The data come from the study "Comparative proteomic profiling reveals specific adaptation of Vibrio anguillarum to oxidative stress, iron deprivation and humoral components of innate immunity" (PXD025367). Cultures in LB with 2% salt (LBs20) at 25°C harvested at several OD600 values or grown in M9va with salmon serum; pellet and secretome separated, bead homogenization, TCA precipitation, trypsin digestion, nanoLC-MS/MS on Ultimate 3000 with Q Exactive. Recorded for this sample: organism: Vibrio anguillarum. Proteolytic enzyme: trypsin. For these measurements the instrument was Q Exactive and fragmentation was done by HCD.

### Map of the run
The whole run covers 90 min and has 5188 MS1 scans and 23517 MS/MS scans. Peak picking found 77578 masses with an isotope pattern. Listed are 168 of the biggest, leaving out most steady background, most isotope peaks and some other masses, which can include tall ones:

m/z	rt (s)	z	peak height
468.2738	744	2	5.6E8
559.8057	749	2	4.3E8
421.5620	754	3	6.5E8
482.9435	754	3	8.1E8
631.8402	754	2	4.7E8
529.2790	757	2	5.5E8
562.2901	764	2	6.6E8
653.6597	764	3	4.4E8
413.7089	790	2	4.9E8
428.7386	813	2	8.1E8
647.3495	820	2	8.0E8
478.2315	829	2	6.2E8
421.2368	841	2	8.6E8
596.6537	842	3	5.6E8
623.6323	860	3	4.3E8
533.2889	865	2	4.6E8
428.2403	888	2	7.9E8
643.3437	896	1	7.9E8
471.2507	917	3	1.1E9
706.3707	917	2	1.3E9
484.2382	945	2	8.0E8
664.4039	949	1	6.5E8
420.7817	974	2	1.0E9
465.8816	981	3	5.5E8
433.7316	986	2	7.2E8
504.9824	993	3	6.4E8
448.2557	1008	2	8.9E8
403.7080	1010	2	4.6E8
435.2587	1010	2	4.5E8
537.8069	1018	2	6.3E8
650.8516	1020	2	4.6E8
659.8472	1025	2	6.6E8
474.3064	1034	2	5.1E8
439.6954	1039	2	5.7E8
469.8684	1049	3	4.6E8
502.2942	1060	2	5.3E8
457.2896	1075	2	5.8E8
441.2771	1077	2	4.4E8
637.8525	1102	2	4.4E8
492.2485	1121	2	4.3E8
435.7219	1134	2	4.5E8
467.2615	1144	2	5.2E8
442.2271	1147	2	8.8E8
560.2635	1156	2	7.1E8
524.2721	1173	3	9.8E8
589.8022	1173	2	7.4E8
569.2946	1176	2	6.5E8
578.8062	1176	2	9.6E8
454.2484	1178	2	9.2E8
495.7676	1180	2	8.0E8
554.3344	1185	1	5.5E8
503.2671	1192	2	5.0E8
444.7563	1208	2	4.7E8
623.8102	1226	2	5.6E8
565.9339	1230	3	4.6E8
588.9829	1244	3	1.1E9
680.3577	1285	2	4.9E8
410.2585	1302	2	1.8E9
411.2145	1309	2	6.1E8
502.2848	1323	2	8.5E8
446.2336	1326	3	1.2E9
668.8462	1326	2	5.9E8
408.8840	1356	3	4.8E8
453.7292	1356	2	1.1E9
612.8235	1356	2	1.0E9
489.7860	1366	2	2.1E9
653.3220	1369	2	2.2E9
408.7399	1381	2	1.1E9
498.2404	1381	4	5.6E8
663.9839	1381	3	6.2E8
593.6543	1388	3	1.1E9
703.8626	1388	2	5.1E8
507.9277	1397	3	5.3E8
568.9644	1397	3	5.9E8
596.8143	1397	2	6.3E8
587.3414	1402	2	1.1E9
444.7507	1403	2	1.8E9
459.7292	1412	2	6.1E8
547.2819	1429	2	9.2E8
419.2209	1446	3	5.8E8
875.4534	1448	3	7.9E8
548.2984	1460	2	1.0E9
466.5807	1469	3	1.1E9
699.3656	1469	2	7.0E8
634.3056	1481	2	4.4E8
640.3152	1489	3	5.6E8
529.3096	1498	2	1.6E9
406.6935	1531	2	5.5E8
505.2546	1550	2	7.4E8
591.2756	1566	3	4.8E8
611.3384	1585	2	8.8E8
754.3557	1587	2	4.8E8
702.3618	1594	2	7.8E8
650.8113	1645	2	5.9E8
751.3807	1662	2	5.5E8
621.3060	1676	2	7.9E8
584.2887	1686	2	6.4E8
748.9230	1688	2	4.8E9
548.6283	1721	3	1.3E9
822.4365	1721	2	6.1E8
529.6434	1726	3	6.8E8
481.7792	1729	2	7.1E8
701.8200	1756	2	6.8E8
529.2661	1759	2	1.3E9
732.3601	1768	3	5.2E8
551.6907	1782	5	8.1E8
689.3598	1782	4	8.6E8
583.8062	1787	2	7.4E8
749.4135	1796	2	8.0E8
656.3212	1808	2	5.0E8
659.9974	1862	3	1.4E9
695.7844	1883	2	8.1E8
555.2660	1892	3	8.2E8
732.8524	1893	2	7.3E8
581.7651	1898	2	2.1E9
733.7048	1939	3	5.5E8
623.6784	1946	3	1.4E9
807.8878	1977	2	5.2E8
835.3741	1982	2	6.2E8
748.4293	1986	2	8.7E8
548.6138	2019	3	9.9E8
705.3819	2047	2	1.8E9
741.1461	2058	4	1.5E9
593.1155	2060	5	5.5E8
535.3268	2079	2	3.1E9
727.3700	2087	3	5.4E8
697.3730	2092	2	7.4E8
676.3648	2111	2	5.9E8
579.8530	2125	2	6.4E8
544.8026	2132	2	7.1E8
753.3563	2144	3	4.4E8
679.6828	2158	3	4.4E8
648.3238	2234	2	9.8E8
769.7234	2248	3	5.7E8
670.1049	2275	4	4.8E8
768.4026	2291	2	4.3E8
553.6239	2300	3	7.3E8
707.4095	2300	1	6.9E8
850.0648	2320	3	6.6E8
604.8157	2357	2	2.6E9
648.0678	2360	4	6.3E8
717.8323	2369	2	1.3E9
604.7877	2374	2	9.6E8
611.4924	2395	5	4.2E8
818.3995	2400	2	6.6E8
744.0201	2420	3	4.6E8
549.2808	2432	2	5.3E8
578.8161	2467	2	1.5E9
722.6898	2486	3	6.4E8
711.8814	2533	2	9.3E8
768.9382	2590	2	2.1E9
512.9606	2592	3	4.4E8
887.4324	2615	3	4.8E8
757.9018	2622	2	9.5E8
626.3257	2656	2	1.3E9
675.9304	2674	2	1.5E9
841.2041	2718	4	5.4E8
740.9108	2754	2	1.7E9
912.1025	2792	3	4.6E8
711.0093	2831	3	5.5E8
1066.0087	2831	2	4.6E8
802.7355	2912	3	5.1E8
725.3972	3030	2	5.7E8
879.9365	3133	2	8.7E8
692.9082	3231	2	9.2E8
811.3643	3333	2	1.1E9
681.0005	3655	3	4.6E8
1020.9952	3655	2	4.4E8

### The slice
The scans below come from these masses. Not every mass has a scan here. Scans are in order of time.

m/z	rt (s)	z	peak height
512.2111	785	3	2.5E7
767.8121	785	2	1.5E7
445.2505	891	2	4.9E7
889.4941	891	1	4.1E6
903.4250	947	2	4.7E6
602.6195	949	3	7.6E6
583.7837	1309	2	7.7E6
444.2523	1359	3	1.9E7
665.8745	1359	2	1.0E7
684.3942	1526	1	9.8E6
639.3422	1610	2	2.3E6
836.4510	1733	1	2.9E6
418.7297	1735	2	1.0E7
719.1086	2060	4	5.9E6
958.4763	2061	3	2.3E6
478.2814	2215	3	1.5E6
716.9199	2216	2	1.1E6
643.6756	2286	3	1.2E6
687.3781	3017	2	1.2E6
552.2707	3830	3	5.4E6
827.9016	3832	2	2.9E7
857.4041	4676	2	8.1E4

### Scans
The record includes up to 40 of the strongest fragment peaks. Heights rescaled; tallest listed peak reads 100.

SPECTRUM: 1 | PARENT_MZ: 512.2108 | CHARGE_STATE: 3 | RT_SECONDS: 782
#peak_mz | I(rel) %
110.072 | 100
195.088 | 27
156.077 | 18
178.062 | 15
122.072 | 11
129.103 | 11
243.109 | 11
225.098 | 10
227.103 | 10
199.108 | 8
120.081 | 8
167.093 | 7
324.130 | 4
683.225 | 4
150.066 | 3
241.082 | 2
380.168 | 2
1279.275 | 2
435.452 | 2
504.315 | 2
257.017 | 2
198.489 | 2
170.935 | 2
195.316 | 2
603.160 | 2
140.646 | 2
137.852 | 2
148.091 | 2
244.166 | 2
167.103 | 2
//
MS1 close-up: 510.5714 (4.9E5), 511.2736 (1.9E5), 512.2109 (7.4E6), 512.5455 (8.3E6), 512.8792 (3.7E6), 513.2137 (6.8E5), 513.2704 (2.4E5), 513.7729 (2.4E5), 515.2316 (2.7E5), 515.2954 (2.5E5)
Peak assignments: imm. H at 110.07; imm. F at 120.08; y1 at 156.08; a2 at 167.09; b2 at 195.09; internal PE-CO at 199.11; y2-H2O at 225.10; internal PE at 227.10; y2 at 243.11; b3 at 324.13; y3 at 380.17; b6 at 683.23
Candidates:
1) GHEEDDVPEFHSH (very high, 99%)

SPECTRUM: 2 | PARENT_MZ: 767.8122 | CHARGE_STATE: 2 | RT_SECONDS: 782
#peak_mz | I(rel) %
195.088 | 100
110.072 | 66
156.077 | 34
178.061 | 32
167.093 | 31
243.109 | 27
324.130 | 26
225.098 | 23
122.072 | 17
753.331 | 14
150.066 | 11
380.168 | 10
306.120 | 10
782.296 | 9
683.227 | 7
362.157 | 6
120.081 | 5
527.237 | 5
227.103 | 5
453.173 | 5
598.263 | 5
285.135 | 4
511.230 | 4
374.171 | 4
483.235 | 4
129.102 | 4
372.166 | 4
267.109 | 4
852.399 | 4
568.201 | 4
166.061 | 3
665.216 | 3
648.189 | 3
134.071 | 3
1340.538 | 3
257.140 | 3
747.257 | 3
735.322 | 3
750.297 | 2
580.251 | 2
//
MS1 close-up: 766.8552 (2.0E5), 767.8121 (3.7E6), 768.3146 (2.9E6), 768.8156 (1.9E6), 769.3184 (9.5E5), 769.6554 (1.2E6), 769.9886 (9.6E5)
The same neutral mass as scan 1, in a different charge state and at about the same time. Recurring here: that scan's b2, b3, b6, y1, y2 and y3.
Peak assignments: imm. H at 110.07; imm. F at 120.08; y1 at 156.08; a2 at 167.09; b2 at 195.09; y2-H2O at 225.10; internal PE at 227.10; y2 at 243.11; internal FH-CO at 257.14; internal HE at 267.11; internal FH at 285.14; b3-H2O at 306.12; b3 at 324.13; y3-H2O at 362.16; internal FHS at 372.17; internal PEF at 374.17; y3 at 380.17; b4 at 453.17; internal PEFH at 511.23; y4 at 527.24; b5 at 568.20; internal PEFHS at 598.26; b6-H2O at 665.22; b6 at 683.23; y6-H2O at 735.32; y6 at 753.33; b7 at 782.30; y7 at 852.40; y11 at 1340.54
Candidates:
1) GHEEDDVPEFHSH (very high, 99%)

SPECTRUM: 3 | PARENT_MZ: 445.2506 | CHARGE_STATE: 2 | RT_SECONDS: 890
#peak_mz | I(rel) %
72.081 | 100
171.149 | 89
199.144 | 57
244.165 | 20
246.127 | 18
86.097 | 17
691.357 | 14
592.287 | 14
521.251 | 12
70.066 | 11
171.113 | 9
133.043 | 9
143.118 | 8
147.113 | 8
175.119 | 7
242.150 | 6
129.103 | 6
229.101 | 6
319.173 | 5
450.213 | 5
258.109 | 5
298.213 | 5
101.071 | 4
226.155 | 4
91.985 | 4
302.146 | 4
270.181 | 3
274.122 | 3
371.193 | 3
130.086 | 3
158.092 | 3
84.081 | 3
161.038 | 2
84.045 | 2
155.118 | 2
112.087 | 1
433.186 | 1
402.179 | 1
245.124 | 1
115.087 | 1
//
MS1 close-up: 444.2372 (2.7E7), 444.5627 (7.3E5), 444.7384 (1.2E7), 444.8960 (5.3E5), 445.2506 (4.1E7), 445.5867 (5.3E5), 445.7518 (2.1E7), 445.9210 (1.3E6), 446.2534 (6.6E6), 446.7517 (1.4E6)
Peak assignments: imm. V at 72.08; imm. R-NH3 at 112.09; internal VA-CO at 143.12; y1-NH3 at 158.09; internal VA at 171.11; a2 at 171.15; y1 at 175.12; b2 at 199.14; internal VAA at 242.15; y2-NH3 at 245.12; internal VVA at 270.18; internal AAM at 274.12; b3 at 298.21; y3-NH3 at 302.15; y3 at 319.17; y4-NH3 at 433.19; y4 at 450.21; y5 at 521.25; y6 at 592.29; y7 at 691.36
Candidates:
1) VVVAAMGSR (very high, 99%)

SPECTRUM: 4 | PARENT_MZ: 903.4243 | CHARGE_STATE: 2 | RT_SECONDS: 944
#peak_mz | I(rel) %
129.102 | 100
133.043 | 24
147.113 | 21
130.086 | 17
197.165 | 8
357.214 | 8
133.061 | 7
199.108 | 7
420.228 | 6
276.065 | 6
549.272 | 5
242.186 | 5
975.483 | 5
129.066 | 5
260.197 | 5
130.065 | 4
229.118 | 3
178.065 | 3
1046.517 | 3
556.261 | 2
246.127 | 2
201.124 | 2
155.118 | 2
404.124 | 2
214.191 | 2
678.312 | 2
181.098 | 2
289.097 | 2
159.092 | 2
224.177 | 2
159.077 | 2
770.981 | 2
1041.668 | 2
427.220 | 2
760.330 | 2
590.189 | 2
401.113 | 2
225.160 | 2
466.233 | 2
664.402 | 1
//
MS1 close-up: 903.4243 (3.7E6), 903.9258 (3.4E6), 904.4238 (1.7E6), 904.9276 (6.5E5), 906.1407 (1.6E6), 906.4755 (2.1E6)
Peak assignments: y1-H2O at 129.10; y1-NH3 at 130.09; imm. C(cam) at 133.04; y1 at 147.11; a2 at 214.19; b2-H2O at 224.18; b2-NH3 at 225.16; b2 at 242.19; y2 at 260.20; b3 at 357.21; internal DC(+57.02)Q at 404.12; y3 at 420.23; internal PTVE at 427.22; y4 at 549.27; b10-NH3²⁺ at 556.26; y5 at 678.31; b6 at 760.33; y8 at 975.48; y9 at 1046.52
Candidates:
1) KIDC(+57.02)QDAPTVEEC(+57.02)IK (very high, 99%)

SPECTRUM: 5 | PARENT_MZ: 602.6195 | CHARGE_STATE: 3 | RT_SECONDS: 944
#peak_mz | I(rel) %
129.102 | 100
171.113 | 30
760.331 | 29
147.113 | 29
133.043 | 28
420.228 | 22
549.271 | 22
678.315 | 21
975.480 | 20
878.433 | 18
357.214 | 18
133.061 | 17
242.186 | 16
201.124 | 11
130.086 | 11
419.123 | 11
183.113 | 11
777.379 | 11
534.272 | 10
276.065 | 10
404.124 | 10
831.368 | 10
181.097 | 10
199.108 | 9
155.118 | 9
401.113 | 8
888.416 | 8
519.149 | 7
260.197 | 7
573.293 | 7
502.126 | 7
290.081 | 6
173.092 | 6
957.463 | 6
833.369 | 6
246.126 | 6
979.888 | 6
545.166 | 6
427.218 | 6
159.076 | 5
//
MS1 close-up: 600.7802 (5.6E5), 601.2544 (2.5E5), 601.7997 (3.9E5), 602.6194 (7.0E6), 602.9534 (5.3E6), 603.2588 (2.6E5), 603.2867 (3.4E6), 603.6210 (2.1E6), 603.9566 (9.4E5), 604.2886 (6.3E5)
Same neutral mass as scan 4, in a different charge state and at about the same time. The peaks in common include that scan's b3, b6, y1, y2, y3, y4, y5 and y8.
Peak assignments: y1-H2O at 129.10; y1-NH3 at 130.09; imm. C(cam) at 133.04; y1 at 147.11; internal PT-CO at 171.11; internal PT-H2O at 181.10; internal TV-H2O at 183.11; internal PT at 199.11; internal TV at 201.12; b2 at 242.19; y2 at 260.20; internal DC(+57.02) at 276.07; internal EC(+57.02) at 290.08; b3 at 357.21; internal EEC(+57.02)-H2O at 401.11; internal DC(+57.02)Q at 404.12; internal EEC(+57.02) at 419.12; y3 at 420.23; internal PTVE at 427.22; internal DC(+57.02)QD at 519.15; y4 at 549.27; y5 at 678.32; b6 at 760.33; y6 at 777.38; b7 at 831.37; y7 at 878.43; y8-H2O at 957.46; y8 at 975.48
Candidates:
1) KIDC(+57.02)QDAPTVEEC(+57.02)IK (very high, 99%)

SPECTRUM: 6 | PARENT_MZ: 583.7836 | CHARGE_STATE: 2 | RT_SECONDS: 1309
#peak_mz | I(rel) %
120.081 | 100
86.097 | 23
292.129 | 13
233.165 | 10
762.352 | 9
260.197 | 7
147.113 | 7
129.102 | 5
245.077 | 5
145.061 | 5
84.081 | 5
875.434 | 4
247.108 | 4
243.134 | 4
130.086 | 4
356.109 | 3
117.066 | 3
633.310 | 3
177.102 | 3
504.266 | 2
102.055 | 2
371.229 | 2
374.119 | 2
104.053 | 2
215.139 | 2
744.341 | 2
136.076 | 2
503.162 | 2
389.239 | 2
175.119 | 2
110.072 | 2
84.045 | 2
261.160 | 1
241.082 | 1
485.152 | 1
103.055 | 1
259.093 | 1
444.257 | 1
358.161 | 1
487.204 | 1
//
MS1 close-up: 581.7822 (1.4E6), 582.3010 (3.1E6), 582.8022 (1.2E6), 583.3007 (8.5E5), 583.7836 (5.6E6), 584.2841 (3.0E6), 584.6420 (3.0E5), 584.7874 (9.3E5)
Peak assignments: imm. E-H2O at 84.05; imm. K-NH3 at 84.08; imm. L/I at 86.10; imm. E at 102.06; a2 at 117.07; imm. F at 120.08; y1-H2O at 129.10; y1-NH3 at 130.09; b2 at 145.06; y1 at 147.11; internal IE-CO at 215.14; internal FI-CO at 233.17; internal EE-H2O at 241.08; internal IE at 243.13; internal ED at 245.08; internal EE at 259.09; y2 at 260.20; internal FI at 261.16; b3 at 292.13; internal EED-H2O at 356.11; internal DEL at 358.16; y3-H2O at 371.23; internal EED at 374.12; y3 at 389.24; internal IEED at 487.20; internal EEDE at 503.16; y4 at 504.27; y5 at 633.31; y6-H2O at 744.34; y6 at 762.35; y7 at 875.43
Candidates:
1) SGFIEEDELK (moderate, 65%)
2) SGFLEEDELK (very low, 30%)

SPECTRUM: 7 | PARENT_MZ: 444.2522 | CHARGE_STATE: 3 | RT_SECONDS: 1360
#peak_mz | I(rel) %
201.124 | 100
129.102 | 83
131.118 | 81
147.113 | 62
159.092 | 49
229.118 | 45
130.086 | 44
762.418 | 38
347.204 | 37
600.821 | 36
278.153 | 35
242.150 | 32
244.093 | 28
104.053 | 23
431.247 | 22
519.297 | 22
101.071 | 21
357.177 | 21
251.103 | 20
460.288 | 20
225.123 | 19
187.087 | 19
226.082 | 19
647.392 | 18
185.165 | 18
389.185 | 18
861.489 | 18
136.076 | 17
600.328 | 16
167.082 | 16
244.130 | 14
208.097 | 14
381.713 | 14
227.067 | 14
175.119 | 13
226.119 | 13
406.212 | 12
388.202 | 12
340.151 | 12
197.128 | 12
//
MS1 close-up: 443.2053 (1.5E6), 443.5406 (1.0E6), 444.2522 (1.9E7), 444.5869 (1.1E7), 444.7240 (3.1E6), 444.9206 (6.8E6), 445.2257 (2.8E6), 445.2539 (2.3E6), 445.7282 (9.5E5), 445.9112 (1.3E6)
Peak assignments: imm. Q at 101.07; imm. M at 104.05; y1-H2O at 129.10; y1-NH3 at 130.09; y1 at 147.11; internal DL-CO at 201.12; b2-NH3 at 225.12; internal DL at 229.12; b2 at 242.15; internal QD at 244.09; internal DK at 244.13; y2 at 278.15; b3-NH3 at 340.15; b3 at 357.18; y6²⁺ at 381.71; y3-H2O at 388.20; y3-NH3 at 389.19; y3 at 406.21; y7²⁺ at 431.25; y4 at 519.30; y10-H2O²⁺ at 600.33; y10-NH3²⁺ at 600.82; y5 at 647.39; y6 at 762.42; y7 at 861.49
Candidates:
1) LQDLVDKLQMK (very high, 99%)

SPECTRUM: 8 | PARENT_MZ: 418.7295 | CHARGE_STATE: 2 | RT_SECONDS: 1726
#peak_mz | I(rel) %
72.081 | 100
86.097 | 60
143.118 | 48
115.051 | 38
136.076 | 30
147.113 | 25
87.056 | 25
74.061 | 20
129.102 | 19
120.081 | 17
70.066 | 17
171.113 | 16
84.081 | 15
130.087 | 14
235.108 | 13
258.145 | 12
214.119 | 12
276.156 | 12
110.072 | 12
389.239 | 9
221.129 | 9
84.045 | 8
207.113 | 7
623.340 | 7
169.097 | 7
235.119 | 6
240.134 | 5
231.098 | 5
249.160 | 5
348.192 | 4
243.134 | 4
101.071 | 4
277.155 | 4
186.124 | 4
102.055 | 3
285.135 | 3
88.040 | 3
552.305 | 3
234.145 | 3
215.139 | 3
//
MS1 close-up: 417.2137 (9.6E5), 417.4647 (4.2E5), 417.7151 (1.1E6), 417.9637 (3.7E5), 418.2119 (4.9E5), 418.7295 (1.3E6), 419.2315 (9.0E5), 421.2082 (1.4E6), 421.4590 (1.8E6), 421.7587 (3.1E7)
Peak assignments: imm. V at 72.08; imm. E-H2O at 84.05; imm. K-NH3 at 84.08; imm. L/I at 86.10; a1 at 87.06; imm. E at 102.06; b1 at 115.05; y1-H2O at 129.10; y1-NH3 at 130.09; imm. Y at 136.08; internal VA-CO at 143.12; y1 at 147.11; internal VA at 171.11; a2 at 186.12; internal AY-CO at 207.11; b2 at 214.12; internal LE-CO at 215.14; internal AY at 235.11; internal LE at 243.13; internal YL-CO at 249.16; y2-H2O at 258.15; y2 at 276.16; internal YL at 277.16; internal AYL at 348.19; y3 at 389.24; y4 at 552.31; y5 at 623.34
Candidates:
1) (+43.01)-AVAYLEK (high, 90%)

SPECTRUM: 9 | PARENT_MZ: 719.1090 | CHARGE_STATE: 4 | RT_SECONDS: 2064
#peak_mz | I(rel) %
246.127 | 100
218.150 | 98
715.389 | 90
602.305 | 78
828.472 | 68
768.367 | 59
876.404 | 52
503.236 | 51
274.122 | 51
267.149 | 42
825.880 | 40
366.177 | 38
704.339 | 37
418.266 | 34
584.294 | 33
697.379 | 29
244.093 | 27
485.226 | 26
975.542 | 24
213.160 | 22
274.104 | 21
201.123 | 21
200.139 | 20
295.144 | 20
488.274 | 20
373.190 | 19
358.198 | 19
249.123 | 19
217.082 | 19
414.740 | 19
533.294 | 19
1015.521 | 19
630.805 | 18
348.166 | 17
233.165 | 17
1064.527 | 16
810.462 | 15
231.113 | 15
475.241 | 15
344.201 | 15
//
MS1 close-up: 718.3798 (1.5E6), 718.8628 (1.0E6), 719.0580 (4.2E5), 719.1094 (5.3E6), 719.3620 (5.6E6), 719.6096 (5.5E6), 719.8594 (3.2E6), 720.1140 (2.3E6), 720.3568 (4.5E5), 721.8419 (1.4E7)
Peak assignments: y2-H2O at 200.14; a2 at 201.12; internal VL at 213.16; internal TD at 217.08; y2 at 218.15; internal FT-H2O at 231.11; internal DGA at 244.09; internal FT at 249.12; y5²⁺ at 267.15; internal TDG at 274.10; internal FF at 295.14; b3-H2O at 348.17; b6²⁺ at 358.20; b3 at 366.18; y7²⁺ at 373.19; b7²⁺ at 414.74; y4 at 418.27; a4 at 475.24; b4-H2O at 485.23; b8²⁺ at 488.27; b4 at 503.24; y5 at 533.29; b5-H2O at 584.29; b5 at 602.31; y12²⁺ at 630.81; b6-H2O at 697.38; y13²⁺ at 704.34; b6 at 715.39; y15²⁺ at 768.37; b7-H2O at 810.46; y16²⁺ at 825.88; b7 at 828.47; y17²⁺ at 876.40; b8 at 975.54; y10 at 1015.52
Candidates:
1) EVHHVLIFFTDGAFNMGGRPDDTVAK (very high, 99%)

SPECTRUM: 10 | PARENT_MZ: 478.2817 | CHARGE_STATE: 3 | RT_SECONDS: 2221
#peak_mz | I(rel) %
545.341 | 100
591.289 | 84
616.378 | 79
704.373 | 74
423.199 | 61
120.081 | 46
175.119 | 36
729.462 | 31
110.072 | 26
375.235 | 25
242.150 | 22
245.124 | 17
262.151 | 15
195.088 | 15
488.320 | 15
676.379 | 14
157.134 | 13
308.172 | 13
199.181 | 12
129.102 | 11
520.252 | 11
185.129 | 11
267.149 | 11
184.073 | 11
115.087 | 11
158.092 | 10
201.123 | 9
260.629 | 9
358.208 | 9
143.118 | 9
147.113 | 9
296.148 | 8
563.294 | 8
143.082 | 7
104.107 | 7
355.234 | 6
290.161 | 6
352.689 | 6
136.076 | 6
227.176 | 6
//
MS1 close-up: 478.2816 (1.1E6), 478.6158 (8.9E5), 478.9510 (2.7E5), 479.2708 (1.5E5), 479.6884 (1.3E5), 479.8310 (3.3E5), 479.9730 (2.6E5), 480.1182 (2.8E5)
Peak assignments: imm. H at 110.07; internal AI-CO at 157.13; y1-NH3 at 158.09; y1 at 175.12; internal AI at 185.13; b2 at 195.09; internal II-CO at 199.18; internal IS at 201.12; internal II at 227.18; internal IAG at 242.15; y2-NH3 at 245.12; b5²⁺ at 260.63; y2 at 262.15; b3-H2O at 290.16; b6²⁺ at 296.15; b3 at 308.17; b7²⁺ at 352.69; internal IIAG at 355.23; y3-NH3 at 358.21; y3 at 375.24; b4 at 423.20; y4 at 488.32; b5 at 520.25; y5 at 545.34; a6 at 563.29; b6 at 591.29; y6 at 616.38; a7 at 676.38; b7 at 704.37; y7 at 729.46
Candidates:
1) HGLDPAIIAGIISR (very high, 99%)

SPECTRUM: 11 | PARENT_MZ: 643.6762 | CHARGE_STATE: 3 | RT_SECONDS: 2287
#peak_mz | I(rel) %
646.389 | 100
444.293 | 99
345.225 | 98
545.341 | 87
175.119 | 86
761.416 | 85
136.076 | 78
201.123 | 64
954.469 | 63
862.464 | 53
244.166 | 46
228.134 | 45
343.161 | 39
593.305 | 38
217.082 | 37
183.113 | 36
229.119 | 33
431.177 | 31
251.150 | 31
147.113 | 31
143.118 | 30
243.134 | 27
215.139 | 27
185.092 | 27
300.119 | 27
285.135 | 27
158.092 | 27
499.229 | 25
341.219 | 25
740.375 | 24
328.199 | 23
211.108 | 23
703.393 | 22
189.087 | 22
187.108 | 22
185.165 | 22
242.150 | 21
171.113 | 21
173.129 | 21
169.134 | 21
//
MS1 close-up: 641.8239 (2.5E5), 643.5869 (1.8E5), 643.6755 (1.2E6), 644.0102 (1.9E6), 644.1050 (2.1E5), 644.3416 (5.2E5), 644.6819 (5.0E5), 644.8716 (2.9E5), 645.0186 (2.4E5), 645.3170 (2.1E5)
Peak assignments: internal GL-CO at 143.12; y1-NH3 at 158.09; internal GL at 171.11; internal TV-CO at 173.13; y1 at 175.12; internal TV-H2O at 183.11; internal TD-CO at 189.09; internal TV at 201.12; b2-NH3 at 211.11; internal IT at 215.14; internal TD at 217.08; b2 at 228.13; internal DL at 229.12; internal LH at 251.15; internal HF at 285.14; y3-NH3 at 328.20; b3 at 343.16; y3 at 345.23; y4 at 444.29; internal HFVD at 499.23; y5 at 545.34; b5 at 593.31; y6 at 646.39; b6 at 740.38; y7 at 761.42; y8 at 862.46; b8 at 954.47
Candidates:
1) LNDLHFVDITDTTVGLR (very high, 99%)

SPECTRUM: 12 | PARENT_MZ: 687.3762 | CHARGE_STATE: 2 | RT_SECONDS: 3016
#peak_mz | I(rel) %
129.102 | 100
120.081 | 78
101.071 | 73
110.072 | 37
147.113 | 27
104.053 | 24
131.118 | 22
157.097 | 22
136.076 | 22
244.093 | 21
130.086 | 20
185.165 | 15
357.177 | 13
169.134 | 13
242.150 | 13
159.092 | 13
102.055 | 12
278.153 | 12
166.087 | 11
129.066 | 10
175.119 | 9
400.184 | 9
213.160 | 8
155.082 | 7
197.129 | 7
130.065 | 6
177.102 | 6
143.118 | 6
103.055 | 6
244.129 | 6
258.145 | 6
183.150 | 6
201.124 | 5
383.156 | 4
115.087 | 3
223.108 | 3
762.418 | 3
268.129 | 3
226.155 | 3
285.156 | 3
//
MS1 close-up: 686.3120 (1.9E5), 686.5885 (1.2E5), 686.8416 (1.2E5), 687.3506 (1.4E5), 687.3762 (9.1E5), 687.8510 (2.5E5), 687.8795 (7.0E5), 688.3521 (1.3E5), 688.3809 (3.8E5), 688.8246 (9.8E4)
Against scan 7, the neutral mass is about 43.00 Da heavier. The peaks in common include that scan's y1, y2 and y6. Shifted by that mass: that scan's b2 to 285.16, b3 to 400.18.
Peak assignments: imm. Q at 101.07; imm. M at 104.05; a1 at 129.10; y1-NH3 at 130.09; y1 at 147.11; b1 at 157.10; b2-NH3 at 268.13; y2 at 278.15; b2 at 285.16; internal QDL at 357.18; b3-NH3 at 383.16; b3 at 400.18; y6 at 762.42
Candidates:
1) (+43.01)-LQDLVDKLQMK (high, 90%)

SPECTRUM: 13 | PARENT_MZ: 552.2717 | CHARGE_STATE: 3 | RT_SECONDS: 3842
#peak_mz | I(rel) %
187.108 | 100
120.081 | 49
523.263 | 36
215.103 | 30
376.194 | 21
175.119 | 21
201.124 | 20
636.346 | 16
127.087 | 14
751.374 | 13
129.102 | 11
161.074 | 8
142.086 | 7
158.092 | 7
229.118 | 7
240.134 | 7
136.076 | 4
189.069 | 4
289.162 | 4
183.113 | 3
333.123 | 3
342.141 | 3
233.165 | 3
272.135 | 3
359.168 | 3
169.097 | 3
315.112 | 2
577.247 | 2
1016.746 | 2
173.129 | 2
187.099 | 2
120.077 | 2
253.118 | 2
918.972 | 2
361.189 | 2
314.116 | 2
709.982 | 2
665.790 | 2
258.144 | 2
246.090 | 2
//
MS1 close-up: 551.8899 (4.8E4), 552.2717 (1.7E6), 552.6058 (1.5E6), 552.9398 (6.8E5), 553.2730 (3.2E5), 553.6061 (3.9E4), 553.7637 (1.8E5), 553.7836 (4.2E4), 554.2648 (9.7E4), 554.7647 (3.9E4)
Peak assignments: imm. F at 120.08; y1-NH3 at 158.09; internal GM-CO at 161.07; internal LS-CO at 173.13; y1 at 175.12; internal LS-H2O at 183.11; a2 at 187.11; internal GM at 189.07; internal LS at 201.12; b2 at 215.10; internal LD at 229.12; internal LSG-H2O at 240.13; internal GMG at 246.09; internal LSG at 258.14; y2-NH3 at 272.14; y2 at 289.16; internal SGMG at 333.12; y3-NH3 at 359.17; y3 at 376.19; y4 at 523.26; y5 at 636.35; y6 at 751.37
Candidates:
1) DVLSGMGMLDIFSNR (very high, 99%)

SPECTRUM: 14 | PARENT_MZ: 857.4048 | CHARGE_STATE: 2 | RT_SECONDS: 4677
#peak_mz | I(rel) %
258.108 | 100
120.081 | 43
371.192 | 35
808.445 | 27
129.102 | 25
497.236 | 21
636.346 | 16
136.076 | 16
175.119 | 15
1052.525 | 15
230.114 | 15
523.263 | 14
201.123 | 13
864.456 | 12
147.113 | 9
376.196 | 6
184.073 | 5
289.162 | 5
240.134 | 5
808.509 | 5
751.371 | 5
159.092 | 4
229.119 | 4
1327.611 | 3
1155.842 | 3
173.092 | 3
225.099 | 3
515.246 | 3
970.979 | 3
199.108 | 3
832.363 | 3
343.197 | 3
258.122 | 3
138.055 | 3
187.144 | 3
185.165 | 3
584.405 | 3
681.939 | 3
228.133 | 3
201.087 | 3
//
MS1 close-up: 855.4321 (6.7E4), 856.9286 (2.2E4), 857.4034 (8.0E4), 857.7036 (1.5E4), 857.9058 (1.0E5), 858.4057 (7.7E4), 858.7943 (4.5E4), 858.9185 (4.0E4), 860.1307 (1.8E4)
Against scan 13, the neutral mass is about 59.00 Da heavier. Shared peaks include that scan's y1, y2, y3, y4, y5 and y6.
Peak assignments: imm. F at 120.08; y1 at 175.12; internal LS at 201.12; internal LD at 229.12; a2 at 230.11; b2 at 258.11; y2 at 289.16; a3 at 343.20; b3 at 371.19; y3 at 376.20; b5-H2O at 497.24; b5 at 515.25; y4 at 523.26; y5 at 636.35; y6 at 751.37; y7 at 864.46; y9 at 1052.53
Candidates:
1) (+43.01)-DVLSGM(+15.99)GMLDIFSNR (high, 85%)

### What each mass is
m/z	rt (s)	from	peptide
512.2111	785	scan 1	GHEEDDVPEFHSH
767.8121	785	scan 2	GHEEDDVPEFHSH
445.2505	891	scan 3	VVVAAMGSR
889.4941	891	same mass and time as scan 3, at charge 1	VVVAAMGSR
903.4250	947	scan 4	KIDC(+57.02)QDAPTVEEC(+57.02)IK
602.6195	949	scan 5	KIDC(+57.02)QDAPTVEEC(+57.02)IK
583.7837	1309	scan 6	SGFIEEDELK (I or L uncertain)
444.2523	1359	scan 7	LQDLVDKLQMK
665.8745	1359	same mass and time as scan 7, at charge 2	LQDLVDKLQMK
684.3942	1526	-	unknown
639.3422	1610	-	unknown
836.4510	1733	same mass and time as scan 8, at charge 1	(+43.01)-AVAYLEK
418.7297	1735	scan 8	(+43.01)-AVAYLEK
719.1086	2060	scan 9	EVHHVLIFFTDGAFNMGGRPDDTVAK
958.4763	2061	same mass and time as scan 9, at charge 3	EVHHVLIFFTDGAFNMGGRPDDTVAK
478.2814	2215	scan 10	HGLDPAIIAGIISR
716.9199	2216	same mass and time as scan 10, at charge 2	HGLDPAIIAGIISR
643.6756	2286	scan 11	LNDLHFVDITDTTVGLR
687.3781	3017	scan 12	(+43.01)-LQDLVDKLQMK
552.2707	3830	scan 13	DVLSGMGMLDIFSNR
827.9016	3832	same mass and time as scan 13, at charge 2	DVLSGMGMLDIFSNR
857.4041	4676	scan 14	(+43.01)-DVLSGM(+15.99)GMLDIFSNR